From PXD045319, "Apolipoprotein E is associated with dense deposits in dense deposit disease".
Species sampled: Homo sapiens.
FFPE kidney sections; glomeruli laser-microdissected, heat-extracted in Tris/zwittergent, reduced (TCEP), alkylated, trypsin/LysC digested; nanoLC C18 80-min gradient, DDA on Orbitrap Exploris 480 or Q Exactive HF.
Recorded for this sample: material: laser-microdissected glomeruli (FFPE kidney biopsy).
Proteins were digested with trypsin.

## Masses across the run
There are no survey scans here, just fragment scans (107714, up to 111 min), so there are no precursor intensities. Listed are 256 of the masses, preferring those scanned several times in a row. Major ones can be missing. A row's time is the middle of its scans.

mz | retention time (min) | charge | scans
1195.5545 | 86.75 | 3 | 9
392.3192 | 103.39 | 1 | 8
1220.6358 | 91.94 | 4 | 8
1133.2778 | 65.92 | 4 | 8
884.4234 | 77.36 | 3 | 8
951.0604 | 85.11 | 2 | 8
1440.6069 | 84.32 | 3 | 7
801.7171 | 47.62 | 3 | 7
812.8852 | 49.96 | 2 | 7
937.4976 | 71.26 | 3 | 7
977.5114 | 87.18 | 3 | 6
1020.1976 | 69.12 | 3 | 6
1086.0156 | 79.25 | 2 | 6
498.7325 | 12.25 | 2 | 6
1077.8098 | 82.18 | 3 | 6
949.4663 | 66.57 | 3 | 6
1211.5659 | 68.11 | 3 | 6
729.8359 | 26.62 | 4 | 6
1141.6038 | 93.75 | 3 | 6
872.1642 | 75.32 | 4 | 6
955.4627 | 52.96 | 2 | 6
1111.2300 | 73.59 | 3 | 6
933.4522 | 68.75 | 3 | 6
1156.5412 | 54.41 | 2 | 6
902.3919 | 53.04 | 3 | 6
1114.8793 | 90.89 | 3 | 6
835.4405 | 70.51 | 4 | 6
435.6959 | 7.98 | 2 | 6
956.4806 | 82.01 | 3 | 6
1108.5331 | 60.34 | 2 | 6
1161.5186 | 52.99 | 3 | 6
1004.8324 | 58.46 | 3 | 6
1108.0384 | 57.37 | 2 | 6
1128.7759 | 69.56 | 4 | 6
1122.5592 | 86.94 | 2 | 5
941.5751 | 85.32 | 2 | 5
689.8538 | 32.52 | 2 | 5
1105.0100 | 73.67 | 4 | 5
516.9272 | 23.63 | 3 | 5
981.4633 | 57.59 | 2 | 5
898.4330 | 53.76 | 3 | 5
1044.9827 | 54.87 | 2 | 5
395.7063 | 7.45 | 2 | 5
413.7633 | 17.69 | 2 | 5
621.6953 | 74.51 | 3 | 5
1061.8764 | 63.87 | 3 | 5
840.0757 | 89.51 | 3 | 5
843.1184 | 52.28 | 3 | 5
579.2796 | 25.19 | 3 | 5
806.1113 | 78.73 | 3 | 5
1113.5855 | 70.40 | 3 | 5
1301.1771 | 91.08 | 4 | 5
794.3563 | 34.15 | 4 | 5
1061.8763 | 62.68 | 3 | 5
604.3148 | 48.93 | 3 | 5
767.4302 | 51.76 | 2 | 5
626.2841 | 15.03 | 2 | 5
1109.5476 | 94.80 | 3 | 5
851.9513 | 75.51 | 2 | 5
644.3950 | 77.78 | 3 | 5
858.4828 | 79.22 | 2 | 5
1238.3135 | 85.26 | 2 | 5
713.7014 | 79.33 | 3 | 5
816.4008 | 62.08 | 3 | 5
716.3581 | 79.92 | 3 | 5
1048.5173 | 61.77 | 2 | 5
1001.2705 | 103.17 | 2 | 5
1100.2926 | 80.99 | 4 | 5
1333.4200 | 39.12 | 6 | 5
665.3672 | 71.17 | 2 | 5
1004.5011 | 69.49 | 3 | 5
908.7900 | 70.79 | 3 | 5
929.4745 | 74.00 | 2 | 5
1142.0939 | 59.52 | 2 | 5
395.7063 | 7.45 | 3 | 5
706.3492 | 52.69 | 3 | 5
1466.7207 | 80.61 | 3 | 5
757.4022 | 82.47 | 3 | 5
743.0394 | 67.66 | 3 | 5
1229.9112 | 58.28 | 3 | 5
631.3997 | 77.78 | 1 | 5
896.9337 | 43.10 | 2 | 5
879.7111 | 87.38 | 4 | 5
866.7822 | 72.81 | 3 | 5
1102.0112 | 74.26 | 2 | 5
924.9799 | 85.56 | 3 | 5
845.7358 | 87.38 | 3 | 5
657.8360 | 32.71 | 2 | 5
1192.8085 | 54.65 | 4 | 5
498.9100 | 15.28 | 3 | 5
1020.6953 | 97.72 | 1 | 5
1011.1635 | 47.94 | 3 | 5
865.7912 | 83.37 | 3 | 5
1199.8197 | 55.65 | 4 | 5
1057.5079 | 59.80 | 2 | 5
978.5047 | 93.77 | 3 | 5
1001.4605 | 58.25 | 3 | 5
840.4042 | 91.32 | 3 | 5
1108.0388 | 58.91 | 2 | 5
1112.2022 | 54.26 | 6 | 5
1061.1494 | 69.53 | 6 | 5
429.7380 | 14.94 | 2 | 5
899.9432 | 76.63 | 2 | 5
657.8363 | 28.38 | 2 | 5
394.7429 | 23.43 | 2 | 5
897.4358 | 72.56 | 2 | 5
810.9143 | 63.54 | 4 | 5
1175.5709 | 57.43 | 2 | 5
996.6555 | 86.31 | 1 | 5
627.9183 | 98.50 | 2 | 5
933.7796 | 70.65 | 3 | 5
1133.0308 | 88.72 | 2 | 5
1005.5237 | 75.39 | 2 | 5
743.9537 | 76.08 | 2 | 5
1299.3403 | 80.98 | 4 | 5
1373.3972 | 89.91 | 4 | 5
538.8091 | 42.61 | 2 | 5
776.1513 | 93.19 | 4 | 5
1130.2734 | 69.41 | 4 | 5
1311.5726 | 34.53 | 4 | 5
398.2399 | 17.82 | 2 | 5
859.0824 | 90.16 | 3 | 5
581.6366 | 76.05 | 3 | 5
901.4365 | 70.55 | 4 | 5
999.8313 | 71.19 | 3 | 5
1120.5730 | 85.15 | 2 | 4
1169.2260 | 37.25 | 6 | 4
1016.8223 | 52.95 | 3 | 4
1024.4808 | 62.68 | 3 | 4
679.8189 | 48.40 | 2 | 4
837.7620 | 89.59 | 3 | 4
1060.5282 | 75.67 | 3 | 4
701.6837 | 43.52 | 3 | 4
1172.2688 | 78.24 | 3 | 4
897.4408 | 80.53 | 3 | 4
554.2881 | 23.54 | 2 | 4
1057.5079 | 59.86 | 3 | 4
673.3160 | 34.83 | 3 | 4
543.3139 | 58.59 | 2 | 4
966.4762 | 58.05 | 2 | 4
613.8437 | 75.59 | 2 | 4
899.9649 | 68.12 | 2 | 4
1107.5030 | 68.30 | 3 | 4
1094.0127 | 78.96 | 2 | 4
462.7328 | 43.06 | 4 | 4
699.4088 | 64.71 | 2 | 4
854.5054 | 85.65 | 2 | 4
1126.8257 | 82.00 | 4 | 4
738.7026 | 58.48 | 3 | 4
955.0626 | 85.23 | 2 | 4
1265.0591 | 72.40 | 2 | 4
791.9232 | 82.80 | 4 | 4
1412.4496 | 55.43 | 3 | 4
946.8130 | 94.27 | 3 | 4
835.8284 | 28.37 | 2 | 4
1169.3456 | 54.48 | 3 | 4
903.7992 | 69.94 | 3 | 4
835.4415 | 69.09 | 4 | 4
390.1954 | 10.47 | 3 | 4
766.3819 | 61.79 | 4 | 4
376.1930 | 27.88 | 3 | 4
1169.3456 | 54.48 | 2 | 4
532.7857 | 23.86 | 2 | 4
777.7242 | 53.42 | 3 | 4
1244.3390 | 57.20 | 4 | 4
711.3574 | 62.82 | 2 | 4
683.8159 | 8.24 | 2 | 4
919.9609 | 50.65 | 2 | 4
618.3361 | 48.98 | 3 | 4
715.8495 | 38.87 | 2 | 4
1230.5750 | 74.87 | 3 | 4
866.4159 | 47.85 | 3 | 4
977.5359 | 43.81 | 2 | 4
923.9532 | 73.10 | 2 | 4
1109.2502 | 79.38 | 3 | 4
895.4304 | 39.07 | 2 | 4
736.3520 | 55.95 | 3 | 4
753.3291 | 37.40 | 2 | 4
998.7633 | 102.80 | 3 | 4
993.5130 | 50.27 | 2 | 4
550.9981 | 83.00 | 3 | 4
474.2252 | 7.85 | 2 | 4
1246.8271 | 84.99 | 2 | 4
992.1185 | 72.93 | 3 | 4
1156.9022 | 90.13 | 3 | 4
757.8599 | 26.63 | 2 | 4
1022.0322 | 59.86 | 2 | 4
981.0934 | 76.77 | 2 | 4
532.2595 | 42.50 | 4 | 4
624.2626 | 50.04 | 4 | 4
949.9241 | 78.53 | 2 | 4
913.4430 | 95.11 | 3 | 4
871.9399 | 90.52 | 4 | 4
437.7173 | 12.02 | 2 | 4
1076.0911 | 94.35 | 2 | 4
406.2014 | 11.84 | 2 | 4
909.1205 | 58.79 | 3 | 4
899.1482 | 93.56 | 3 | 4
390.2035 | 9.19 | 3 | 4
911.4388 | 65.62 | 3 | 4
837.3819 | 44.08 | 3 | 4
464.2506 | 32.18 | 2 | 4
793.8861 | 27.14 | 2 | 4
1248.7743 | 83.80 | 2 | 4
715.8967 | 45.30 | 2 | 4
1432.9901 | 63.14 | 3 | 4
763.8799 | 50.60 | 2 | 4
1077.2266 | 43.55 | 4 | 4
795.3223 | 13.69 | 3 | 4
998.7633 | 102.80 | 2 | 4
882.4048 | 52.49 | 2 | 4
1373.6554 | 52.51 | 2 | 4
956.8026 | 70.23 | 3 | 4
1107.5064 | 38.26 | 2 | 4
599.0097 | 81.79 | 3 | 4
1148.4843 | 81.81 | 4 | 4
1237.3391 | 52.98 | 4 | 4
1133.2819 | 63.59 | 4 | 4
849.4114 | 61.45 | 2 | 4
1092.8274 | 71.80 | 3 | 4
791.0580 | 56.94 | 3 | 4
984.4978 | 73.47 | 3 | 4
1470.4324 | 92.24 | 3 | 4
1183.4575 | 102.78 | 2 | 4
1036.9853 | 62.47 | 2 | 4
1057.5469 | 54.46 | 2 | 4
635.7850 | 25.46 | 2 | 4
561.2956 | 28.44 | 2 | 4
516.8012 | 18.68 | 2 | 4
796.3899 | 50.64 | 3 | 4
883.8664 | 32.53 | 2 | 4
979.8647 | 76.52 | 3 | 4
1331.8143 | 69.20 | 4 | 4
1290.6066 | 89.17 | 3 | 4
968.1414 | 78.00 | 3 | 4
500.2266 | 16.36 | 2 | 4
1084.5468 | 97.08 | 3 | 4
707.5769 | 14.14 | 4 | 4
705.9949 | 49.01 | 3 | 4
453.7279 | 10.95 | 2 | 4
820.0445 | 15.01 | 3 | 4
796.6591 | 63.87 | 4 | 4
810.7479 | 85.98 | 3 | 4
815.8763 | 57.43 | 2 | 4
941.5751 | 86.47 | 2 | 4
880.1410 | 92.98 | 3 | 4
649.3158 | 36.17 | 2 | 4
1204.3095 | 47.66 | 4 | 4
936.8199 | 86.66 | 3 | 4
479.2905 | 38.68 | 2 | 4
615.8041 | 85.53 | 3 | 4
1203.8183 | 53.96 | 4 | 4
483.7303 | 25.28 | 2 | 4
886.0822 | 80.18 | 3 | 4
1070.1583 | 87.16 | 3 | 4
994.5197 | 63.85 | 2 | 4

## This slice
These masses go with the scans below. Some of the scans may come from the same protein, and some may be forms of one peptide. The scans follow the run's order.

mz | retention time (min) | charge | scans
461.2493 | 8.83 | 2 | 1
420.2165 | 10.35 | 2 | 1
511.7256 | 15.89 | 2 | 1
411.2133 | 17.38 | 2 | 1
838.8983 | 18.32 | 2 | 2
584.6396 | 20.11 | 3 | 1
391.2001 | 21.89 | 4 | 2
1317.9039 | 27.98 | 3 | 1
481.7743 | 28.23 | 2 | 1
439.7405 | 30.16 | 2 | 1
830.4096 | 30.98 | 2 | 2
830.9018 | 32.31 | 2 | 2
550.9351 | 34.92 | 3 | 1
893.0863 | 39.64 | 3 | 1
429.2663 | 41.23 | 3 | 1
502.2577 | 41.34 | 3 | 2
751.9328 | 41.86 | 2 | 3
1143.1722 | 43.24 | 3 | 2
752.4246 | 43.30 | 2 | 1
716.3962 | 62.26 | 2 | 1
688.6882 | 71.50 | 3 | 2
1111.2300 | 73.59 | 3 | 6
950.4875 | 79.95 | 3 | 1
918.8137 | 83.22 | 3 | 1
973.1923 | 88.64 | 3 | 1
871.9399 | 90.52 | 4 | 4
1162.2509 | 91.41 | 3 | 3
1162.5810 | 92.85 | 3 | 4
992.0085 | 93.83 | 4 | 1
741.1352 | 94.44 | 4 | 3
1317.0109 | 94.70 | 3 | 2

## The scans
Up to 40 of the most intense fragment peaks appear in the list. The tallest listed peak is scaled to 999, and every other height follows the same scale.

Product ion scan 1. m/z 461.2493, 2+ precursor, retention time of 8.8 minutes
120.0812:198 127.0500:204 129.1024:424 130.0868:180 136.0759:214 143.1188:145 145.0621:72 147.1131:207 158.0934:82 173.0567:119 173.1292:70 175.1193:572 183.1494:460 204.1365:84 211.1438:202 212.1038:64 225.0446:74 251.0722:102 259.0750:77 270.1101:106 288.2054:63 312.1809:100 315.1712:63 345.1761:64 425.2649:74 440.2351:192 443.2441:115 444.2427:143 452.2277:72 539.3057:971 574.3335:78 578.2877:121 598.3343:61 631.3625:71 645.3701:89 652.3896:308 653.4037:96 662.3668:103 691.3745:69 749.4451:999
Peak annotations:
| m/z | ion |
|---|---|
| 175.1193 | y1 |
| 312.1809 | y2 |
| 440.2351 | y3 |
| 539.3057 | y4 |
| 652.3896 | y5 |
| 749.4451 | y6 |
| 173.0567 | b2 |
| 270.1101 | b3 |
| 158.0934 | y1-NH3 |
| 145.0621 | a2 |
| 183.1494 | PI-CO internal |
| 211.1438 | PI internal |
Rank 1: GDPIVQHR (99%)

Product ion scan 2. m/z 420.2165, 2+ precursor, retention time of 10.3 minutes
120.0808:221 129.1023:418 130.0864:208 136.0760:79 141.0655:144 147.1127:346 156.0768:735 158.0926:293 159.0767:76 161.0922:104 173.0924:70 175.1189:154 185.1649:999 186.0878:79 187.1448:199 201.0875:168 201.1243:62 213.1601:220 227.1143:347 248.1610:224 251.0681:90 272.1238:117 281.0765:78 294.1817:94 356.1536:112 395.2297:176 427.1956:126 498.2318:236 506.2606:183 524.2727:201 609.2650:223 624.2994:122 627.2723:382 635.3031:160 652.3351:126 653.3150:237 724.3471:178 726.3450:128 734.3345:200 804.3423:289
Peak annotations:
| m/z | ion |
|---|---|
| 156.0768 | y1 |
| 227.1143 | y2 |
| 356.1536 | y3 |
| 427.1956 | y4 |
| 498.2318 | y5 |
| 627.2723 | y6 |
| 726.3450 | y7 |
| 213.1601 | b2 |
| 609.2650 | y6-H2O |
| 395.2297 | b4-H2O |
| 185.1649 | a2 |
| 173.0924 | EA-CO internal |
| 201.0875 | EA internal |
| 272.1238 | EAA internal |
Rank 1: LVEAAEAH (99%)

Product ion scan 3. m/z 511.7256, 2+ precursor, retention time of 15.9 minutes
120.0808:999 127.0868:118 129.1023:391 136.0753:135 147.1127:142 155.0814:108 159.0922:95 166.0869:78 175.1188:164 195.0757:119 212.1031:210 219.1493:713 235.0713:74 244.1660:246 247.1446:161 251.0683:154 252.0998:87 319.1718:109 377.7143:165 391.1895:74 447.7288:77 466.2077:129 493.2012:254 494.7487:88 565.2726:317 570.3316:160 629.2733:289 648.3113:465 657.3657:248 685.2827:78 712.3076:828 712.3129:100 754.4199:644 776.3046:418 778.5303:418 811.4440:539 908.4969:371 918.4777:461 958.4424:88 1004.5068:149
Peak annotations:
| m/z | ion |
|---|---|
| 175.1188 | y1 |
| 319.1718 | y3 |
| 466.2077 | y4 |
| 629.2733 | y5 |
| 776.3046 | y6 |
| 247.1446 | b2 |
| 565.2726 | y5-CH4SO |
| 712.3076 | y6-CH4SO |
| 219.1493 | a2 |
| 120.0808 | F immonium |
| 136.0753 | Y immonium |
Rank 1: FVM[+15.9949]YM[+15.9949]GSR (99%)
Probably mixed in: NPGPSGPQLR, 2+, precursor 511.77. Ions: b2 212.1031, y5 570.3316, y6 657.3657, y7 754.4199, y8 811.4440, y9 908.4969

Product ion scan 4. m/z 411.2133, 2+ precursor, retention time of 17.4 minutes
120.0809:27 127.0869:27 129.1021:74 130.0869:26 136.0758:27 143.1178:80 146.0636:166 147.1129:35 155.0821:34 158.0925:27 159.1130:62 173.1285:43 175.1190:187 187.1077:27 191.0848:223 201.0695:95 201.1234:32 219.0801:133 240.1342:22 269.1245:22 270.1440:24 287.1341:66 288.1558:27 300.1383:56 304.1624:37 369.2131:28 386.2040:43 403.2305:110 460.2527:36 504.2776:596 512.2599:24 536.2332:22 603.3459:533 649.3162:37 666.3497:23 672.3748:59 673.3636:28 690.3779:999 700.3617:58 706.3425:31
Peak annotations:
| m/z | ion |
|---|---|
| 175.1190 | y1 |
| 304.1624 | y2 |
| 403.2305 | y3 |
| 504.2776 | y4 |
| 603.3459 | y5 |
| 690.3779 | y6 |
| 219.0801 | b2 |
| 158.0925 | y1-NH3 |
| 287.1341 | y2-NH3 |
| 386.2040 | y3-NH3 |
| 201.0695 | b2-H2O |
| 300.1383 | b3-H2O |
| 191.0848 | a2 |
| 159.1130 | SV-CO internal |
| 173.1285 | VT-CO internal |
| 187.1077 | SV internal |
| 201.1234 | VT internal |
| 270.1440 | SVT-H2O internal |
| 288.1558 | SVT internal |
Rank 1: MSVTVER (99%)

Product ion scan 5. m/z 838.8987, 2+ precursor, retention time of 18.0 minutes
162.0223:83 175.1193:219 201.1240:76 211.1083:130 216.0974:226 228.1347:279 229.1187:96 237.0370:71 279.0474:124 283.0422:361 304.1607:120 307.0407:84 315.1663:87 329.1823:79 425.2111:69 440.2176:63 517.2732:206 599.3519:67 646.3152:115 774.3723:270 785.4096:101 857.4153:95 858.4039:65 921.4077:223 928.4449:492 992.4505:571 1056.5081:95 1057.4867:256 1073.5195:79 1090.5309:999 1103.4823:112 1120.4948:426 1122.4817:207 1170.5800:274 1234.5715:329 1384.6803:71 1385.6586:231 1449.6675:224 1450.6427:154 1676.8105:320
Peak annotations:
| m/z | ion |
|---|---|
| 175.1193 | y1 |
| 304.1607 | y2 |
| 517.2732 | y4 |
| 646.3152 | y5 |
| 774.3723 | y6 |
| 921.4077 | y7 |
| 992.4505 | y8 |
| 1234.5715 | y10 |
| 1449.6675 | y12 |
| 228.1347 | b2 |
| 315.1663 | b3 |
| 857.4153 | y7-CH4SO |
| 928.4449 | y8-CH4SO |
| 1057.4867 | y9-CH4SO |
| 1103.4823 | y9-H2O |
| 1170.5800 | y10-CH4SO |
| 1385.6586 | y12-CH4SO |
| 211.1083 | b2-NH3 |
| 425.2111 | b4-H2O |
| 329.1823 | SQL internal |
Rank 1: VQSQLQ[+0.9840]AM[+15.9949]QENVER (30%)

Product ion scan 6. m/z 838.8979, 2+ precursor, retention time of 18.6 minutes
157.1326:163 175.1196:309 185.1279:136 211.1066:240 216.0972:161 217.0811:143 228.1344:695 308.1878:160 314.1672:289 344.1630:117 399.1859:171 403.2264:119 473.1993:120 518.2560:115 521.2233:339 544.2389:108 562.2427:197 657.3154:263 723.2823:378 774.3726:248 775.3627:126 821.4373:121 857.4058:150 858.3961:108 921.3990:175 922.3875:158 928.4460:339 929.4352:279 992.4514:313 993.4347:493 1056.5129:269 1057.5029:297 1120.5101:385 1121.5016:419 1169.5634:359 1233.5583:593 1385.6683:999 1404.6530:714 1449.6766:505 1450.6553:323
Peak annotations:
| m/z | ion |
|---|---|
| 175.1196 | y1 |
| 403.2264 | y3 |
| 518.2560 | y4 |
| 775.3627 | y6 |
| 922.3875 | y7 |
| 993.4347 | y8 |
| 1121.5016 | y9 |
| 1449.6766 | y12 |
| 228.1344 | b2 |
| 858.3961 | y7-CH4SO |
| 929.4352 | y8-CH4SO |
| 1385.6683 | y12-CH4SO |
| 211.1066 | b2-NH3 |
Rank 1: VQSQLQAM[+15.9949]QEN[+0.9840]VER (95%)

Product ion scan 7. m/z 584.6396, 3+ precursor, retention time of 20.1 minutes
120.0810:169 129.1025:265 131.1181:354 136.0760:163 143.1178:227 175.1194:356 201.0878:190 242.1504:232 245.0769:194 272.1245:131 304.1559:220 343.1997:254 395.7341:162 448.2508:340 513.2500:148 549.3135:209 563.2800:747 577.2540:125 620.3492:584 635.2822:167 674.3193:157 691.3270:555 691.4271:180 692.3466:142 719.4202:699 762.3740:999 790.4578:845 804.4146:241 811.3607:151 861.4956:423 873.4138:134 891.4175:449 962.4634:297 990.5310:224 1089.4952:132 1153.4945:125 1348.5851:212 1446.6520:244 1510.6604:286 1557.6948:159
Peak annotations:
| m/z | ion |
|---|---|
| 175.1194 | y1 |
| 448.2508 | y4 |
| 563.2800 | y5 |
| 762.3740 | y7 |
| 891.4175 | y8 |
| 962.4634 | y9 |
| 549.3135 | b5 |
| 620.3492 | b6 |
| 719.4202 | b7 |
| 790.4578 | b8 |
| 395.7341 | b8^2+ |
| 861.4956 | b9 |
| 990.5310 | b10 |
| 674.3193 | y6-NH3 |
| 873.4138 | y8-H2O |
| 691.4271 | a7 |
| 201.0878 | AE internal |
| 242.1504 | AVA internal |
| 272.1245 | AAE internal |
Rank 1: IAHAK[+27.9949]AVAAEAQDTATR (90%)

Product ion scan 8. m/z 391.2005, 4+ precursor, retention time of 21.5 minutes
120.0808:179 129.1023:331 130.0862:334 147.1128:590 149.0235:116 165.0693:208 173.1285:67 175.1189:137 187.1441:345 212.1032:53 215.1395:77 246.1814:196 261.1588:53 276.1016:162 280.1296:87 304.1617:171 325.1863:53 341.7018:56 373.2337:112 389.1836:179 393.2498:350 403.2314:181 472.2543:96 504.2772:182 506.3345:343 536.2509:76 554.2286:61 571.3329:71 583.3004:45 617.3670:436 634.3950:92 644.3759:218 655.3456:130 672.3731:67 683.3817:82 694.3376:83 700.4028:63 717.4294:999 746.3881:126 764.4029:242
Peak annotations:
| m/z | ion |
|---|---|
| 175.1189 | y1 |
| 304.1617 | y2 |
| 403.2314 | y3 |
| 504.2772 | y4 |
| 215.1395 | b2 |
| 694.3376 | b12^2+ |
| 672.3731 | y6-H2O |
| 325.1863 | b3-H2O |
| 472.2543 | b4-H2O |
| 187.1441 | a2 |
| 120.0808 | F immonium |
Rank 1: TLQFGH[+57.0215]MSVTVER (25%)

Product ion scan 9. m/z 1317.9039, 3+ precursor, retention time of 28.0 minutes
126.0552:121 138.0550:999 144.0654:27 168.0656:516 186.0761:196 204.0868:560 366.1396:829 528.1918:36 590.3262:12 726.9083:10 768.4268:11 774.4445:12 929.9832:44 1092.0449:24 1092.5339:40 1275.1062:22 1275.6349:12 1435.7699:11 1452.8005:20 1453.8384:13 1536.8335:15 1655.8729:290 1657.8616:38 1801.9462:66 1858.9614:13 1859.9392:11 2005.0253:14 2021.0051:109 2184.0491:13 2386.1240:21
Peak annotations: -
Rank 1: no confident match

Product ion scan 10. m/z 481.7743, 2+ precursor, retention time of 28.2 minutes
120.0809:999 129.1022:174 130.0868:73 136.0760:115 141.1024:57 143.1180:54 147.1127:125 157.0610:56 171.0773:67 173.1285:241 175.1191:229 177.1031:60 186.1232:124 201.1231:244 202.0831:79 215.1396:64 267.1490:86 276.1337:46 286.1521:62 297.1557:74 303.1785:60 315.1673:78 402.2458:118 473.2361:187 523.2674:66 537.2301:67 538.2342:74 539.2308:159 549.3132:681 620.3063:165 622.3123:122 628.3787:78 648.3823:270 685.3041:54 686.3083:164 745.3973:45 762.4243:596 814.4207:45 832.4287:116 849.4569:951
Peak annotations:
| m/z | ion |
|---|---|
| 175.1191 | y1 |
| 303.1785 | y2 |
| 402.2458 | y3 |
| 549.3132 | y4 |
| 648.3823 | y5 |
| 762.4243 | y6 |
| 849.4569 | y7 |
| 201.1231 | b2 |
| 315.1673 | b3 |
| 286.1521 | y2-NH3 |
| 745.3973 | y6-NH3 |
| 832.4287 | y7-NH3 |
| 297.1557 | b3-H2O |
| 173.1285 | a2 |
| 202.0831 | SN internal |
| 120.0809 | F immonium |
Rank 1: ISNVFVQR (99%)

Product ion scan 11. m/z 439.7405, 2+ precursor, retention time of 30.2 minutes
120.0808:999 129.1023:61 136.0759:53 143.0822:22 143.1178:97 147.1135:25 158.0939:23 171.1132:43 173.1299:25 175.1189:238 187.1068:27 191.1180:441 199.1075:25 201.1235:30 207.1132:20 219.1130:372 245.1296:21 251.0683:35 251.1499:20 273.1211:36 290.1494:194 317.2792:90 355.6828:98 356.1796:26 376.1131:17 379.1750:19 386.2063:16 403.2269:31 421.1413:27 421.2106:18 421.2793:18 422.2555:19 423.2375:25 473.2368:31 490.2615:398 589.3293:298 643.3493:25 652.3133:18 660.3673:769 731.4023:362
Peak annotations:
| m/z | ion |
|---|---|
| 175.1189 | y1 |
| 403.2269 | y3 |
| 490.2615 | y4 |
| 660.3673 | y6 |
| 731.4023 | y7 |
| 219.1130 | b2 |
| 290.1494 | b3 |
| 589.3293 | b6 |
| 158.0939 | y1-NH3 |
| 273.1211 | y2-NH3 |
| 386.2063 | y3-NH3 |
| 473.2368 | y4-NH3 |
| 191.1180 | a2 |
| 143.0822 | AA internal |
| 143.1178 | AV-CO internal |
| 171.1132 | AV internal |
| 173.1299 | SL-CO internal |
| 187.1068 | VS internal |
| 201.1235 | SL internal |
| 120.0808 | F immonium |
Rank 1: FAAVSLDR (99%)

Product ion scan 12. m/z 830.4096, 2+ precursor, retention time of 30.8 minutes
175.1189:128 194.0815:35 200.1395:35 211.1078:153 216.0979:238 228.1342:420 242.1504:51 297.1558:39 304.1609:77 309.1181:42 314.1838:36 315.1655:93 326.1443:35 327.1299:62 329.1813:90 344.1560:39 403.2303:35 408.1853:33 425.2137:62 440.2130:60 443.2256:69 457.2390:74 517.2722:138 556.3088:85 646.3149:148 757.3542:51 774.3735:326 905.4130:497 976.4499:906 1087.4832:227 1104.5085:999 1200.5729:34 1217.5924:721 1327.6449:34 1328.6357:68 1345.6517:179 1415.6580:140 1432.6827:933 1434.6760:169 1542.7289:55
Relative to scan 6, this peptide measures about 16.98 Da lighter. The peaks in common include that scan's b2, y1 and y3. Moved by the same mass: that scan's y7 to 905.4130, y8 to 976.4499, y9 to 1104.5085, y12 to 1432.6827.
Peak annotations:
| m/z | ion |
|---|---|
| 175.1189 | y1 |
| 304.1609 | y2 |
| 403.2303 | y3 |
| 517.2722 | y4 |
| 646.3149 | y5 |
| 774.3735 | y6 |
| 905.4130 | y7 |
| 976.4499 | y8 |
| 1104.5085 | y9 |
| 1217.5924 | y10 |
| 1345.6517 | y11 |
| 1432.6827 | y12 |
| 228.1342 | b2 |
| 315.1655 | b3 |
| 443.2256 | b4 |
| 556.3088 | b5 |
| 757.3542 | y6-NH3 |
| 1087.4832 | y9-NH3 |
| 1200.5729 | y10-NH3 |
| 1327.6449 | y11-H2O |
| 1328.6357 | y11-NH3 |
| 1415.6580 | y12-NH3 |
| 1542.7289 | y13-H2O |
| 211.1078 | b2-NH3 |
| 297.1558 | b3-H2O |
| 425.2137 | b4-H2O |
| 200.1395 | a2 |
| 216.0979 | QS internal |
| 242.1504 | QL internal |
| 326.1443 | QSQ-H2O internal |
| 329.1813 | SQL internal |
| 344.1560 | QSQ internal |
| 457.2390 | QSQL internal |
Rank 1: VQSQLQAMQENVER (99%)

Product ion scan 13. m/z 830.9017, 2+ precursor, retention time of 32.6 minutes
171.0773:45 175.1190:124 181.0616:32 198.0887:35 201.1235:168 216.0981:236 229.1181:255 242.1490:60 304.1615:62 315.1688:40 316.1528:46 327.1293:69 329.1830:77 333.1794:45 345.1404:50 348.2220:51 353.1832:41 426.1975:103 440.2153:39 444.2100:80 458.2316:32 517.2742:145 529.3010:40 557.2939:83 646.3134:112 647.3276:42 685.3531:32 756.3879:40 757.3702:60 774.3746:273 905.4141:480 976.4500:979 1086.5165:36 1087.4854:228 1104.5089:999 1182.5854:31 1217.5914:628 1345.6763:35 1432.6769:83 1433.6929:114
Relative to scan 12, the neutral mass is about 0.98 Da heavier. Shared peaks include that scan's y4, y5, y6, y7, y8, y9, y10 and y12. Shifted by that mass: scan 12's b2 to 229.1181, b3 to 316.1528, b4 to 444.2100, b5 to 557.2939.
Peak annotations:
| m/z | ion |
|---|---|
| 175.1190 | y1 |
| 304.1615 | y2 |
| 517.2742 | y4 |
| 646.3134 | y5 |
| 774.3746 | y6 |
| 905.4141 | y7 |
| 976.4500 | y8 |
| 1104.5089 | y9 |
| 1217.5914 | y10 |
| 1432.6769 | y12 |
| 229.1181 | b2 |
| 316.1528 | b3 |
| 444.2100 | b4 |
| 557.2939 | b5 |
| 685.3531 | b6 |
| 756.3879 | b7 |
| 1087.4854 | y9-NH3 |
| 426.1975 | b4-H2O |
| 201.1235 | a2 |
| 529.3010 | a5 |
| 198.0887 | SQ-H2O internal |
| 216.0981 | SQ internal |
| 242.1490 | QL internal |
| 327.1293 | Q[+0.9840]SQ-H2O internal |
| 329.1830 | SQL internal |
| 345.1404 | Q[+0.9840]SQ internal |
Rank 1: VQ[+0.9840]SQLQAMQENVER (99%)

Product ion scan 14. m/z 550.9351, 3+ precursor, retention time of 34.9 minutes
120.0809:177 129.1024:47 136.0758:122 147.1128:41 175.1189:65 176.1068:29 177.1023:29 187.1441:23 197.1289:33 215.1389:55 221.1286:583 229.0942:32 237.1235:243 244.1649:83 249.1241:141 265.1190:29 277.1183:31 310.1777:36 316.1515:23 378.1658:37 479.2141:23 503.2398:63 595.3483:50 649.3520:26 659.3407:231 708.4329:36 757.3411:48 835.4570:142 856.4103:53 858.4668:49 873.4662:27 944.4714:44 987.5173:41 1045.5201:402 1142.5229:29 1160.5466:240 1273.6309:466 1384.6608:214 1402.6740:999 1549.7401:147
Peak annotations:
| m/z | ion |
|---|---|
| 175.1189 | y1 |
| 503.2398 | y4 |
| 659.3407 | y5 |
| 944.4714 | y8 |
| 1045.5201 | y9 |
| 1160.5466 | y10 |
| 1273.6309 | y11 |
| 1402.6740 | y12 |
| 1549.7401 | y13 |
| 249.1241 | b2 |
| 378.1658 | b3 |
| 757.3411 | y6-NH3 |
| 856.4103 | y7-NH3 |
| 1384.6608 | y12-H2O |
| 221.1286 | a2 |
| 277.1183 | FQ[+0.9840] internal |
| 120.0809 | F immonium |
Rank 1: TFQ[+0.9840]LDTAVDRPC[+57.0215]AR (99%)

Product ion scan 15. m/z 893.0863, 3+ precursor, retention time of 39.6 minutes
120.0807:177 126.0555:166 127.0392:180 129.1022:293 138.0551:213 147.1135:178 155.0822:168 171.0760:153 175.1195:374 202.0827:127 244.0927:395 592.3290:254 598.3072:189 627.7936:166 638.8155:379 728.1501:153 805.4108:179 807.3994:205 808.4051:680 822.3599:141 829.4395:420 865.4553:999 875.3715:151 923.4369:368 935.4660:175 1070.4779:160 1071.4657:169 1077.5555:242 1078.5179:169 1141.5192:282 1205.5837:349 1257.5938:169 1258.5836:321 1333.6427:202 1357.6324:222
Peak annotations:
| m/z | ion |
|---|---|
| 147.1135 | y1 |
| 592.3290 | y5 |
| 808.4051 | y7 |
| 923.4369 | y8 |
| 1070.4779 | y9 |
| 1141.5192 | y10 |
| 627.7936 | y11^2+ |
| 244.0927 | b2 |
| 807.3994 | b7 |
| 935.4660 | b8 |
| 1205.5837 | b11 |
| 638.8155 | b12^2+ |
| 129.1022 | y1-H2O |
Rank 1: DQLEAHIQAAQAM[+15.9949]LAM[+15.9949]DTDETSKK (99%)

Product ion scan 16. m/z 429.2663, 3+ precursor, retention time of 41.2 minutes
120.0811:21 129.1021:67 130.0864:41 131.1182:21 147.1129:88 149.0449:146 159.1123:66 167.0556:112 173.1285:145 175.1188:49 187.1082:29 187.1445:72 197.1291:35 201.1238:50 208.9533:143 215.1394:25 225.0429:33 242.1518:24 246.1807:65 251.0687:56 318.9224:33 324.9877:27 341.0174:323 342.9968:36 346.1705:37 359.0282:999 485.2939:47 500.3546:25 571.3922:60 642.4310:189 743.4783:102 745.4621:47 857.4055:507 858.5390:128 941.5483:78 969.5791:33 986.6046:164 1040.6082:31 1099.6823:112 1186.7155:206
Peak annotations:
| m/z | ion |
|---|---|
| 147.1129 | y1 |
| 246.1807 | y2 |
| 745.4621 | y6 |
| 858.5390 | y7 |
| 986.6046 | y8 |
| 1099.6823 | y9 |
| 1186.7155 | y10 |
| 187.1082 | b2 |
| 1040.6082 | b9 |
| 129.1021 | y1-H2O |
| 130.0864 | y1-NH3 |
| 969.5791 | y8-NH3 |
| 485.2939 | y8-NH3^2+ |
| 159.1123 | a2 |
Rank 1: VSLQLLRTEVK (99%)

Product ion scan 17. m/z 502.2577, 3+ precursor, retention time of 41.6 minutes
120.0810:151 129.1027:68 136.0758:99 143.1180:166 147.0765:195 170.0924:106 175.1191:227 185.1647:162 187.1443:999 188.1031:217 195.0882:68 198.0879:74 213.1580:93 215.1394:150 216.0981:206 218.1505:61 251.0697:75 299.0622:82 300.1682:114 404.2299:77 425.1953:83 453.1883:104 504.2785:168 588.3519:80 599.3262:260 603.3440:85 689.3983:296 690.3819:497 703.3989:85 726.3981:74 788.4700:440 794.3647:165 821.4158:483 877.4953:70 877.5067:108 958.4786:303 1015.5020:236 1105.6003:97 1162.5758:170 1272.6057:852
Relative to scan 4, this peptide measures about 683.34 Da heavier. Shared peaks include scan 4's y1, y4, y5 and y6.
Peak annotations:
| m/z | ion |
|---|---|
| 175.1191 | y1 |
| 504.2785 | y4 |
| 603.3440 | y5 |
| 690.3819 | y6 |
| 821.4158 | y7 |
| 958.4786 | y8 |
| 1015.5020 | y9 |
| 1162.5758 | y10 |
| 215.1394 | b2 |
| 187.1443 | a2 |
| 195.0882 | GH internal |
| 120.0810 | F immonium |
Rank 1: TLQFGHMSVTVER (99%)

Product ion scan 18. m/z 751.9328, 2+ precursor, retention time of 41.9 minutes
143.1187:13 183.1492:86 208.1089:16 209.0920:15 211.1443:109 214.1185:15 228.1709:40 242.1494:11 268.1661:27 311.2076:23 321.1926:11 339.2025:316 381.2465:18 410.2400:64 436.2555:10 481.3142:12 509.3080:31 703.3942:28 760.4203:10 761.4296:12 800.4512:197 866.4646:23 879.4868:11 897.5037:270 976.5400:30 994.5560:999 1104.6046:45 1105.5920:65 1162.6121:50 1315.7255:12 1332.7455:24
Peak annotations:
| m/z | ion |
|---|---|
| 703.3942 | y7 |
| 994.5560 | y10 |
| 1332.7455 | y13 |
| 268.1661 | b3 |
| 381.2465 | b4 |
| 509.3080 | b5 |
| 800.4512 | b8 |
| 897.5037 | b9 |
| 879.4868 | y9-H2O |
| 976.5400 | y10-H2O |
| 1104.6046 | y11-H2O |
| 1105.5920 | y11-NH3 |
| 1315.7255 | y13-NH3 |
| 143.1187 | a2 |
| 481.3142 | a5 |
| 183.1492 | PL-CO internal |
| 211.1443 | PL internal |
| 242.1494 | LQ internal |
| 339.2025 | PLQ internal |
| 436.2555 | PLQP internal |
Rank 1: AVPLQPPPPLTSASK (90%)

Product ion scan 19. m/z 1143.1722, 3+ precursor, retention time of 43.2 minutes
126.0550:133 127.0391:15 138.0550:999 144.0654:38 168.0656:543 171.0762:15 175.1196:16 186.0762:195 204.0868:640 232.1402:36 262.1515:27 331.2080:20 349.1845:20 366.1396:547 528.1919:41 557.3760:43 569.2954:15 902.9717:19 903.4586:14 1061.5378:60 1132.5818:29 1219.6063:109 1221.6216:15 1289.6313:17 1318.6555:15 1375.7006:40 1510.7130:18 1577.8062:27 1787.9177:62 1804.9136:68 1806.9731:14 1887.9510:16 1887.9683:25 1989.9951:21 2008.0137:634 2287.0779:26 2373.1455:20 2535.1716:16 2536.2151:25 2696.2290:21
Peak annotations:
| m/z | ion |
|---|---|
| 175.1196 | y1 |
| 232.1402 | y2 |
| 331.2080 | y3 |
| 557.3760 | y5 |
| 1061.5378 | y10 |
| 1132.5818 | y11 |
| 1219.6063 | y12 |
| 1375.7006 | y14 |
| 1577.8062 | y16 |
| 569.2954 | b6-NH3 |
| 138.0550 | oxonium HexNAc fragment |
| 144.0654 | oxonium HexNAc fragment |
| 168.0656 | oxonium HexNAc-2H2O |
| 186.0762 | oxonium HexNAc-H2O |
| 204.0868 | oxonium HexNAc |
| 366.1396 | oxonium HexHexNAc |
| 528.1919 | oxonium Hex2HexNAc |
| 902.9717 | Y0^2+ |
| 1804.9136 | Y0 |
| 2008.0137 | Y1 |
| 2373.1455 | Y3 |
| 2535.1716 | Y4 |
Rank 1: LN[+1622.5816]TTGVSAGC[+57.0215]TADLLVGR (90%)

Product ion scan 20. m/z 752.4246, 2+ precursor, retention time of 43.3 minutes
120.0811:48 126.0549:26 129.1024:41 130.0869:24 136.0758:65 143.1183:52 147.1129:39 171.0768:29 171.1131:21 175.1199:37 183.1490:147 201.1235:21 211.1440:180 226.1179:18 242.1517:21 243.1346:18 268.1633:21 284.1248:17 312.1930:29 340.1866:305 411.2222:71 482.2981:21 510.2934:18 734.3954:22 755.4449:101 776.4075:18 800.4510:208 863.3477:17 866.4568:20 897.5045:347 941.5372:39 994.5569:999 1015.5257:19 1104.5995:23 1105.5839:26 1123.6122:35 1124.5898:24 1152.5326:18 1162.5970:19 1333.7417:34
Compared with scan 18, the neutral mass is about 0.98 Da heavier. The peaks in common include scan 18's b3 and y10. Shifted by that mass: that scan's b5 to 510.2934, y13 to 1333.7417.
Peak annotations:
| m/z | ion |
|---|---|
| 147.1129 | y1 |
| 800.4510 | y8 |
| 897.5045 | y9 |
| 994.5569 | y10 |
| 1333.7417 | y13 |
| 171.1131 | b2 |
| 268.1633 | b3 |
| 510.2934 | b5 |
| 129.1024 | y1-H2O |
| 130.0869 | y1-NH3 |
| 1105.5839 | y11-H2O |
| 143.1183 | a2 |
| 482.2981 | a5 |
| 183.1490 | PL-CO internal |
| 211.1440 | PL internal |
| 243.1346 | LQ[+0.9840] internal |
| 312.1930 | PLT internal |
| 340.1866 | PLQ[+0.9840] internal |
Rank 1: AVPLQ[+0.9840]PPPPLTSASK (98%)

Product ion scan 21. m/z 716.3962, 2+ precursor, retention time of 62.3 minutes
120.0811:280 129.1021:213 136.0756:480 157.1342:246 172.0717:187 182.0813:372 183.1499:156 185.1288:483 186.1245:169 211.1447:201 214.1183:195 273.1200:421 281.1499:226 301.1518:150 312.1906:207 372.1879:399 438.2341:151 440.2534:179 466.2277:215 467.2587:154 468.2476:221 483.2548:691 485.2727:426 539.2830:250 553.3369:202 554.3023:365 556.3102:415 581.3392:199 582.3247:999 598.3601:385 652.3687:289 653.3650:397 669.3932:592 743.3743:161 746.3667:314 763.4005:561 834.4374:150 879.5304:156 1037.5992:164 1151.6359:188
Peak annotations:
| m/z | ion |
|---|---|
| 182.0813 | y1 |
| 281.1499 | y2 |
| 763.4005 | y7 |
| 834.4374 | y8 |
| 185.1288 | b2 |
| 598.3601 | b6 |
| 669.3932 | b7 |
| 879.5304 | b9 |
| 1037.5992 | b11 |
| 1151.6359 | b12 |
| 746.3667 | y7-NH3 |
| 652.3687 | b7-NH3 |
| 157.1342 | a2 |
| 273.1200 | TGN internal |
| 301.1518 | SNV internal |
| 312.1906 | PLT internal |
| 372.1879 | SNVA internal |
| 483.2548 | PLTGN internal |
| 582.3247 | PLTGNV internal |
| 136.0756 | Y immonium |
Rank 1: LALSNVAPLTGNVY (99%)

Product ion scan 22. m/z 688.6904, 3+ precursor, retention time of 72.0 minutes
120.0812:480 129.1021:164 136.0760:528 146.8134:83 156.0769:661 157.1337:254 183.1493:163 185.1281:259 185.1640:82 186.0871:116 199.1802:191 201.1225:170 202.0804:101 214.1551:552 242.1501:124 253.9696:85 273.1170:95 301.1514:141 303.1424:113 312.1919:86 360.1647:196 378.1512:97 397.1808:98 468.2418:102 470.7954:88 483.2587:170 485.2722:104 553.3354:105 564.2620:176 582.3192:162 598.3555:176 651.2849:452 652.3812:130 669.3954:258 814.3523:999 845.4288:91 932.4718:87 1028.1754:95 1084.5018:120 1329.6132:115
Against scan 21, this peptide measures about 632.27 Da heavier. The peaks in common include that scan's b2, b6 and b7. Moved by the same mass: that scan's y1 to 814.3523 (y7 here).
Peak annotations:
| m/z | ion |
|---|---|
| 156.0769 | y1 |
| 303.1424 | y2 |
| 360.1647 | y3 |
| 564.2620 | y5 |
| 651.2849 | y6 |
| 814.3523 | y7 |
| 1084.5018 | y10 |
| 185.1281 | b2 |
| 598.3555 | b6 |
| 669.3954 | b7 |
| 157.1337 | a2 |
| 201.1225 | LS internal |
| 202.0804 | SN internal |
| 273.1170 | TGN internal |
| 301.1514 | SNV internal |
| 312.1919 | PLT internal |
| 483.2587 | PLTGN internal |
| 120.0812 | F immonium |
| 136.0760 | Y immonium |
Rank 1: LALSNVAPLTGNVYSGFGFH (99%)

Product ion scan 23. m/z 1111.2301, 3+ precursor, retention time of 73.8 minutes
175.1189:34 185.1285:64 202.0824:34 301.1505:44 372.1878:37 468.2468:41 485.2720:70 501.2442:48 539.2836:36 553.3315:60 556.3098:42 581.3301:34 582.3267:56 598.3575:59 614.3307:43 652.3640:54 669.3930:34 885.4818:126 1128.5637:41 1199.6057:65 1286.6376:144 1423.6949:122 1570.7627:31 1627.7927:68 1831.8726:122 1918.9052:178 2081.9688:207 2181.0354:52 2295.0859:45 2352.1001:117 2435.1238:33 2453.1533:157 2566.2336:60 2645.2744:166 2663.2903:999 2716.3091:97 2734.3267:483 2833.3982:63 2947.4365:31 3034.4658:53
Relative to scan 22, this peptide measures about 1267.62 Da heavier. Shared peaks include that scan's b2, b6 and b7. Shifted by that mass: scan 22's y1 to 1423.6949 (y12 here), y2 to 1570.7627 (y13 here), y3 to 1627.7927 (y14 here), y5 to 1831.8726 (y16 here), y6 to 1918.9052 (y17 here).
Peak annotations:
| m/z | ion |
|---|---|
| 175.1189 | y1 |
| 501.2442 | y3 |
| 614.3307 | y4 |
| 885.4818 | y7 |
| 1128.5637 | y9 |
| 1199.6057 | y10 |
| 1286.6376 | y11 |
| 1423.6949 | y12 |
| 1570.7627 | y13 |
| 1627.7927 | y14 |
| 1831.8726 | y16 |
| 1918.9052 | y17 |
| 2081.9688 | y18 |
| 2181.0354 | y19 |
| 2295.0859 | y20 |
| 2352.1001 | y21 |
| 2453.1533 | y22 |
| 2566.2336 | y23 |
| 2663.2903 | y24 |
| 2734.3267 | y25 |
| 2833.3982 | y26 |
| 2947.4365 | y27 |
| 3034.4658 | y28 |
| 185.1285 | b2 |
| 598.3575 | b6 |
| 669.3930 | b7 |
| 2435.1238 | y22-H2O |
| 2645.2744 | y24-H2O |
| 2716.3091 | y25-H2O |
| 581.3301 | b6-NH3 |
| 652.3640 | b7-NH3 |
| 202.0824 | SN internal |
| 301.1505 | SNV internal |
| 372.1878 | SNVA internal |
| 582.3267 | PLTGNV internal |
Rank 1: LALSNVAPLTGNVYSGFGFHSAQDSALLYYR (99%)

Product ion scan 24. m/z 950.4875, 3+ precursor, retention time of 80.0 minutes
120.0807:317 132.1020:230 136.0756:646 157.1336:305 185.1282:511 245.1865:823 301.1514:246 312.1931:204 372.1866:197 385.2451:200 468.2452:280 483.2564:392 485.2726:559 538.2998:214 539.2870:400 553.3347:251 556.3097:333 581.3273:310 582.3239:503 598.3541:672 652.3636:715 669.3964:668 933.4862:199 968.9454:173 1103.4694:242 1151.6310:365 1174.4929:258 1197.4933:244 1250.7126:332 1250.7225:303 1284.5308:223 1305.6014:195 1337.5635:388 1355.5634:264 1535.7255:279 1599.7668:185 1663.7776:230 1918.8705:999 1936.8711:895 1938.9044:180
Compared with scan 23, the neutral mass is about 482.23 Da lighter. The peaks in common include that scan's b2, b6 and b7. Moved by the same mass: scan 23's y4 to 132.1020 (y1 here), y18 to 1599.7668 (y15 here).
Peak annotations:
| m/z | ion |
|---|---|
| 132.1020 | y1 |
| 245.1865 | y2 |
| 1599.7668 | y15 |
| 185.1282 | b2 |
| 385.2451 | b4 |
| 598.3541 | b6 |
| 669.3964 | b7 |
| 1151.6310 | b12 |
| 1250.7126 | b13 |
| 581.3273 | b6-NH3 |
| 652.3636 | b7-NH3 |
| 157.1336 | a2 |
| 301.1514 | SNV internal |
| 312.1931 | PLT internal |
| 372.1866 | SNVA internal |
| 483.2564 | PLTGN internal |
| 582.3239 | PLTGNV internal |
| 120.0807 | F immonium |
| 136.0756 | Y immonium |
Rank 1: LALSNVAPLTGNVYSGFGFHSAQDSALL (90%)

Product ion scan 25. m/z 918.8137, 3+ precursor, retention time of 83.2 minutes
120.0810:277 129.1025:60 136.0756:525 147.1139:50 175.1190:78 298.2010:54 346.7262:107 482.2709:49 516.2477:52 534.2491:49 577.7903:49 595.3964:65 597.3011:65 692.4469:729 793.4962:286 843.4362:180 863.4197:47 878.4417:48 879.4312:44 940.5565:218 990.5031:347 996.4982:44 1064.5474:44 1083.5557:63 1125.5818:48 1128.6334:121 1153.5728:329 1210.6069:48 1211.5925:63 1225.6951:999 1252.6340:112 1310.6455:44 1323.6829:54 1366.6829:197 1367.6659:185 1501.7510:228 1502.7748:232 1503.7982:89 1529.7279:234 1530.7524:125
Peak annotations:
| m/z | ion |
|---|---|
| 175.1190 | y1 |
| 595.3964 | y5 |
| 298.2010 | y5^2+ |
| 692.4469 | y6 |
| 346.7262 | y6^2+ |
| 793.4962 | y7 |
| 940.5565 | y8 |
| 1128.6334 | y10 |
| 1225.6951 | y11 |
| 1502.7748 | y14 |
| 482.2709 | b4 |
| 597.3011 | b5 |
| 843.4362 | b7 |
| 990.5031 | b8 |
| 1153.5728 | b9 |
| 1252.6340 | b10 |
| 1366.6829 | b12 |
| 1529.7279 | b13 |
| 1501.7510 | a13 |
| 120.0810 | F immonium |
| 136.0756 | Y immonium |
Rank 1: LRPDDFVFYVGGYPSTFTPPPLLR (99%)

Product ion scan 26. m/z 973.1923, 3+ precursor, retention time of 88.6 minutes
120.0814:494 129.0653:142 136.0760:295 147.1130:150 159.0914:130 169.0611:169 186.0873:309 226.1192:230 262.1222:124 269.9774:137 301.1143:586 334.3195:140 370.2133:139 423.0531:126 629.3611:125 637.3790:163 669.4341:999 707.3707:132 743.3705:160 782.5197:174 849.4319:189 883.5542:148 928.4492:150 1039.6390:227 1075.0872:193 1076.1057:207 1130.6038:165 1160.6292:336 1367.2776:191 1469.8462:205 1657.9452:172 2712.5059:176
Peak annotations:
| m/z | ion |
|---|---|
| 147.1130 | y1 |
| 669.4341 | y6 |
| 782.5197 | y7 |
| 883.5542 | y8 |
| 1039.6390 | y9 |
| 1469.8462 | y13 |
| 1075.0872 | y20^2+ |
| 186.0873 | b2 |
| 301.1143 | b3 |
| 169.0611 | b2-NH3 |
| 129.0653 | AG internal |
| 226.1192 | PQ internal |
Rank 1: GQDLGQAVLDAGHSVSTLEK[+27.9949]TLPQLLAK (40%)

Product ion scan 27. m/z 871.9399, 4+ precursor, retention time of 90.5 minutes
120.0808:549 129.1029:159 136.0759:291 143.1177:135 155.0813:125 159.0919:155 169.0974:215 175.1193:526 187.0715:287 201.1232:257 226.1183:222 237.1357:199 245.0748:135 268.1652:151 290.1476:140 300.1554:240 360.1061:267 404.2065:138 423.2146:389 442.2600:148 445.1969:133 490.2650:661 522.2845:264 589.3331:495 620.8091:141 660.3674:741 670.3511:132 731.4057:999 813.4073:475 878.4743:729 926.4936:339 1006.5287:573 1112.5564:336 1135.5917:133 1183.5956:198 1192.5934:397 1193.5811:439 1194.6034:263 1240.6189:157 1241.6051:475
Against scan 11, this peptide measures about 2606.26 Da heavier. Shared peaks include scan 11's y1, y4, y6 and y7.
Peak annotations:
| m/z | ion |
|---|---|
| 175.1193 | y1 |
| 290.1476 | y2 |
| 490.2650 | y4 |
| 589.3331 | y5 |
| 660.3674 | y6 |
| 731.4057 | y7 |
| 878.4743 | y8 |
| 1006.5287 | y9 |
| 1135.5917 | y10 |
| 1192.5934 | y11 |
| 237.1357 | b2 |
| 423.2146 | b3 |
| 522.2845 | b4 |
| 813.4073 | b6 |
| 926.4936 | b7 |
| 1112.5564 | b9 |
| 1183.5956 | b10 |
| 1240.6189 | b11 |
| 620.8091 | b11^2+ |
| 155.0813 | GP internal |
| 169.0974 | PA internal |
| 187.0715 | GE internal |
| 201.1232 | LS internal |
| 226.1183 | AGP internal |
| 268.1652 | PAV internal |
| 300.1554 | LGE internal |
| 360.1061 | DED internal |
| 445.1969 | SIDE internal |
| 120.0808 | F immonium |
| 136.0759 | Y immonium |
| 159.0919 | W immonium |
Rank 1: VHWVYQLGEAGPAVLSIDEDIGEQFAAVSLDR (99%)

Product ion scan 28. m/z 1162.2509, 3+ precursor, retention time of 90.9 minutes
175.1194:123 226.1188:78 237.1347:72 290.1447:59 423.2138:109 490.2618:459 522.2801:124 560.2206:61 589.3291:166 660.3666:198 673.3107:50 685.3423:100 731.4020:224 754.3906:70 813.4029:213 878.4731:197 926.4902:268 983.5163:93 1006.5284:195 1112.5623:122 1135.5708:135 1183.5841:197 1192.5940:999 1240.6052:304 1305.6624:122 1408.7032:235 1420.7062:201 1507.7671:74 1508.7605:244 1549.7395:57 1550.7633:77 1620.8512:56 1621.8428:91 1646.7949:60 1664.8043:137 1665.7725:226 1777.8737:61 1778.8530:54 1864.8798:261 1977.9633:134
The same neutral mass as scan 27, at another charge and at about the same time. Recurring here: scan 27's y4, y5, y6, y7, y8, y9, y10 and y11.
Peak annotations:
| m/z | ion |
|---|---|
| 175.1194 | y1 |
| 290.1447 | y2 |
| 490.2618 | y4 |
| 589.3291 | y5 |
| 660.3666 | y6 |
| 731.4020 | y7 |
| 878.4731 | y8 |
| 1006.5284 | y9 |
| 1135.5708 | y10 |
| 1192.5940 | y11 |
| 1305.6624 | y12 |
| 1420.7062 | y13 |
| 1549.7395 | y14 |
| 1777.8737 | y16 |
| 1864.8798 | y17 |
| 1977.9633 | y18 |
| 237.1347 | b2 |
| 423.2138 | b3 |
| 522.2801 | b4 |
| 685.3423 | b5 |
| 813.4029 | b6 |
| 926.4902 | b7 |
| 983.5163 | b8 |
| 1112.5623 | b9 |
| 1183.5841 | b10 |
| 1240.6052 | b11 |
| 1408.7032 | b13 |
| 1507.7671 | b14 |
| 754.3906 | b14^2+ |
| 1620.8512 | b15 |
| 226.1188 | AGP internal |
| 1621.8428 | b15 iso1 |
Rank 1: VHWVYQLGEAGPAVLSIDEDIGEQFAAVSLDR (99%)

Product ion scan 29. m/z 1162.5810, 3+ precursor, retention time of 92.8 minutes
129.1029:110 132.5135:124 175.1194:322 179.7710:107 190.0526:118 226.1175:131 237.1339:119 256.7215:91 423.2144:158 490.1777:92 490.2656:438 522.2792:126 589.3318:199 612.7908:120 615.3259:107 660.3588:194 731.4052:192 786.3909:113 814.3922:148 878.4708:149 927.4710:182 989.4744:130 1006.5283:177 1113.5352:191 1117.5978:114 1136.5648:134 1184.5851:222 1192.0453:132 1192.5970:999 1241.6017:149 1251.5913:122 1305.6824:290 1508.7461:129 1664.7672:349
Compared with scan 28, this peptide measures about 0.99 Da heavier. Shared peaks include scan 28's y4, y5, y6, y7, y8, y9, y11 and y12. Moved by the same mass: that scan's b6 to 814.3922, b7 to 927.4710, b9 to 1113.5352, b10 to 1184.5851, b11 to 1241.6017.
Peak annotations:
| m/z | ion |
|---|---|
| 175.1194 | y1 |
| 490.2656 | y4 |
| 589.3318 | y5 |
| 660.3588 | y6 |
| 731.4052 | y7 |
| 878.4708 | y8 |
| 1006.5283 | y9 |
| 1192.5970 | y11 |
| 1305.6824 | y12 |
| 1664.7672 | y15 |
| 989.4744 | y18^2+ |
| 237.1339 | b2 |
| 423.2144 | b3 |
| 522.2792 | b4 |
| 814.3922 | b6 |
| 927.4710 | b7 |
| 1113.5352 | b9 |
| 1184.5851 | b10 |
| 1241.6017 | b11 |
| 1508.7461 | b14 |
| 612.7908 | b11-NH3^2+ |
| 786.3909 | a6 |
| 226.1175 | AGP internal |
Rank 1: VHWVYQ[+0.9840]LGEAGPAVLSIDEDIGEQFAAVSLDR (95%)

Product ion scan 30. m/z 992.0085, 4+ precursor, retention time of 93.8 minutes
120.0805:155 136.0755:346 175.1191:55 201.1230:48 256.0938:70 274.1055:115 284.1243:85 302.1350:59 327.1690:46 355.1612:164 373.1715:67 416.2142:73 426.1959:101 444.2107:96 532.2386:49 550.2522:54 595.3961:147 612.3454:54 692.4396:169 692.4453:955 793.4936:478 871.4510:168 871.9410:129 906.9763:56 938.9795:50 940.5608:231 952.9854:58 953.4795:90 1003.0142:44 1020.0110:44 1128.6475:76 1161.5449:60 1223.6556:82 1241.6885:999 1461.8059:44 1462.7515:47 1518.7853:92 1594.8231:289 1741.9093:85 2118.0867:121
Peak annotations:
| m/z | ion |
|---|---|
| 175.1191 | y1 |
| 595.3961 | y5 |
| 692.4453 | y6 |
| 793.4936 | y7 |
| 940.5608 | y8 |
| 1128.6475 | y10 |
| 1241.6885 | y11 |
| 1518.7853 | y14 |
| 274.1055 | b3 |
| 373.1715 | b4 |
| 444.2107 | b5 |
| 612.3454 | y11-H2O^2+ |
| 256.0938 | b3-H2O |
| 355.1612 | b4-H2O |
| 426.1959 | b5-H2O |
| 416.2142 | a5 |
| 201.1230 | TV internal |
| 284.1243 | P[+15.9949]ST-H2O internal |
| 302.1350 | P[+15.9949]ST internal |
| 550.2522 | P[+15.9949]STFT internal |
| 120.0805 | F immonium |
| 136.0755 | Y immonium |
Rank 1: GDTVAPGAEGLLNLRPDDFVFYVGGYP[+15.9949]STFTPPPLLR (40%)

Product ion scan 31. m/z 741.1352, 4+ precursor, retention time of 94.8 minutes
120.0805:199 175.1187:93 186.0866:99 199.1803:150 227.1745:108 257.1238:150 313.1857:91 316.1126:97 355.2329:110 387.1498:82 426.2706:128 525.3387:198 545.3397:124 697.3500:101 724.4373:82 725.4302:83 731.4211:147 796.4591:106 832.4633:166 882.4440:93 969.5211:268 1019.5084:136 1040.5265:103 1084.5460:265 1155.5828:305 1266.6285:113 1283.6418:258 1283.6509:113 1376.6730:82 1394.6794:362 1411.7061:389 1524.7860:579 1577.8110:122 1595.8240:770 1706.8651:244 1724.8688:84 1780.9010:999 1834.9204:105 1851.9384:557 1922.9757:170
Peak annotations:
| m/z | ion |
|---|---|
| 175.1187 | y1 |
| 545.3397 | y5 |
| 731.4211 | y6 |
| 832.4633 | y7 |
| 969.5211 | y8 |
| 1084.5460 | y9 |
| 1155.5828 | y10 |
| 1283.6509 | y11 |
| 1411.7061 | y12 |
| 1524.7860 | y13 |
| 1595.8240 | y14 |
| 1780.9010 | y16 |
| 1851.9384 | y17 |
| 1922.9757 | y18 |
| 1019.5084 | y19^2+ |
| 227.1745 | b2 |
| 355.2329 | b3 |
| 426.2706 | b4 |
| 525.3387 | b5 |
| 724.4373 | b7 |
| 1266.6285 | y11-NH3 |
| 1394.6794 | y12-NH3 |
| 697.3500 | y12-H2O^2+ |
| 1577.8110 | y14-H2O |
| 1706.8651 | y15-NH3 |
| 882.4440 | y16-NH3^2+ |
| 1834.9204 | y17-NH3 |
| 199.1803 | a2 |
| 186.0866 | GQ internal |
| 257.1238 | QQ internal |
| 313.1857 | LQA internal |
| 316.1126 | AED internal |
| 387.1498 | AAED internal |
Rank 1: ILQAVQAAEDAAGQALQQADHTWATVVR (99%)

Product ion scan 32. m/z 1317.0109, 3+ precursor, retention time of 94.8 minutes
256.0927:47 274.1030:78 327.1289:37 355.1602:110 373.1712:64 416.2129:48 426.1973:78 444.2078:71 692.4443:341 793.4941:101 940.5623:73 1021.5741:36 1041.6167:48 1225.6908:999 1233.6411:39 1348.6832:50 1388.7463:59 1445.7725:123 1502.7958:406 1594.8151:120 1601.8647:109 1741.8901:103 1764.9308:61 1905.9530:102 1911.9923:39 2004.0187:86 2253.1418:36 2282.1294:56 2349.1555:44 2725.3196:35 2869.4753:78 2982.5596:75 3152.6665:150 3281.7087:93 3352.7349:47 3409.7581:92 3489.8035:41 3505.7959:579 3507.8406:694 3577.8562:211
Compared with scan 25, the neutral mass is about 1194.59 Da heavier. Shared peaks include scan 25's y6, y7, y8, y11 and y14.
Peak annotations:
| m/z | ion |
|---|---|
| 692.4443 | y6 |
| 793.4941 | y7 |
| 940.5623 | y8 |
| 1041.6167 | y9 |
| 1225.6908 | y11 |
| 1388.7463 | y12 |
| 1445.7725 | y13 |
| 1502.7958 | y14 |
| 1601.8647 | y15 |
| 1764.9308 | y16 |
| 1911.9923 | y17 |
| 3505.7959 | y32 |
| 274.1030 | b3 |
| 373.1712 | b4 |
| 444.2078 | b5 |
| 256.0927 | b3-H2O |
| 355.1602 | b4-H2O |
| 426.1973 | b5-H2O |
| 416.2129 | a5 |
Rank 1: GDTVAPGAEGLLNLRPDDFVFYVGGYPSTFTPPPLLR (90%)

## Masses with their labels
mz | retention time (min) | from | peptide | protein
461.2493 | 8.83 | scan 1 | GDPIVQHR | STAT3
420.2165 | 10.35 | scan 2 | LVEAAEAH | LAMA5
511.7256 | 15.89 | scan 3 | FVM[+15.9949]YM[+15.9949]GSR | LAMA5
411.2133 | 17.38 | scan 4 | MSVTVER | LAMA5
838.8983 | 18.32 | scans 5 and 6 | VQSQLQAM[+15.9949]QEN[+0.9840]VER | LAMA5
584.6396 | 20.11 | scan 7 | IAHAK[+27.9949]AVAAEAQDTATR | LAMA5
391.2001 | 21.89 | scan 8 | TLQFGH[+57.0215]MSVTVER (only a guess) | LAMA5, if the peptide is right
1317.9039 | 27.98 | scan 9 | unlabelled | -
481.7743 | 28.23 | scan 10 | ISNVFVQR | LAMA5 (or a close relative)
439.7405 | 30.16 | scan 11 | FAAVSLDR | LAMA5
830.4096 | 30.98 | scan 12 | VQSQLQAMQENVER | LAMA5
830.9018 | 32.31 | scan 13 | VQ[+0.9840]SQLQAMQENVER | LAMA5
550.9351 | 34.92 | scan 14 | TFQ[+0.9840]LDTAVDRPC[+57.0215]AR | LAMA5
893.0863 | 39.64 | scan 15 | DQLEAHIQAAQAM[+15.9949]LAM[+15.9949]DTDETSKK | LAMA5
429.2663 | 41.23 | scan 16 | VSLQLLRTEVK | LAMA5
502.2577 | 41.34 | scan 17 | TLQFGHMSVTVER | LAMA5
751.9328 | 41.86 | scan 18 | AVPLQPPPPLTSASK | LAMA5
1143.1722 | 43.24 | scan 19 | LN[+1622.5816]TTGVSAGC[+57.0215]TADLLVGR | LAMA5
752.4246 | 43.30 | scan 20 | AVPLQ[+0.9840]PPPPLTSASK | LAMA5
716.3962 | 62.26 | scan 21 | LALSNVAPLTGNVY | LAMA5
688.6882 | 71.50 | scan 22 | LALSNVAPLTGNVYSGFGFH | LAMA5
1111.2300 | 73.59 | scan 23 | LALSNVAPLTGNVYSGFGFHSAQDSALLYYR | LAMA5
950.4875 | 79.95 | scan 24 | LALSNVAPLTGNVYSGFGFHSAQDSALL | LAMA5
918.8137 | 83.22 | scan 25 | LRPDDFVFYVGGYPSTFTPPPLLR | LAMA5
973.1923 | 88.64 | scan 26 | GQDLGQAVLDAGHSVSTLEK[+27.9949]TLPQLLAK (only a guess) | LAMA5, if the peptide is right
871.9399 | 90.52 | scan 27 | VHWVYQLGEAGPAVLSIDEDIGEQFAAVSLDR | LAMA5
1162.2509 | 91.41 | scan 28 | VHWVYQLGEAGPAVLSIDEDIGEQFAAVSLDR | LAMA5
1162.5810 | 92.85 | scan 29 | VHWVYQ[+0.9840]LGEAGPAVLSIDEDIGEQFAAVSLDR | LAMA5
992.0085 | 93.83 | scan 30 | GDTVAPGAEGLLNLRPDDFVFYVGGYP[+15.9949]STFTPPPLLR (only a guess) | LAMA5, if the peptide is right
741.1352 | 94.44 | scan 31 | ILQAVQAAEDAAGQALQQADHTWATVVR | LAMA5
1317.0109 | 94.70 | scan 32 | GDTVAPGAEGLLNLRPDDFVFYVGGYPSTFTPPPLLR | LAMA5

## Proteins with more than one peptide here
- Scans 2, 3, 4, 6, 7, 10, 11, 12, 13, 14, 15, 16, 17, 18, 19, 20, 21, 22, 23, 24, 25, 27, 28, 29, 31 and 32: 21 peptides of Laminin subunit alpha-5 (LAMA5, O15230). These scans cover residues 2484-2491, 2528-2555, 2605-2659, 2781-2788, 2804-2848, 2856-2892, 2918-2931, 3011-3025, 3106-3123, 3135-3165, 3181-3191 and 3262-3269 of its 3695 residues. 1 of the peptides could also come from a close relative. Scans 5, 8, 26 and 30 may belong here too.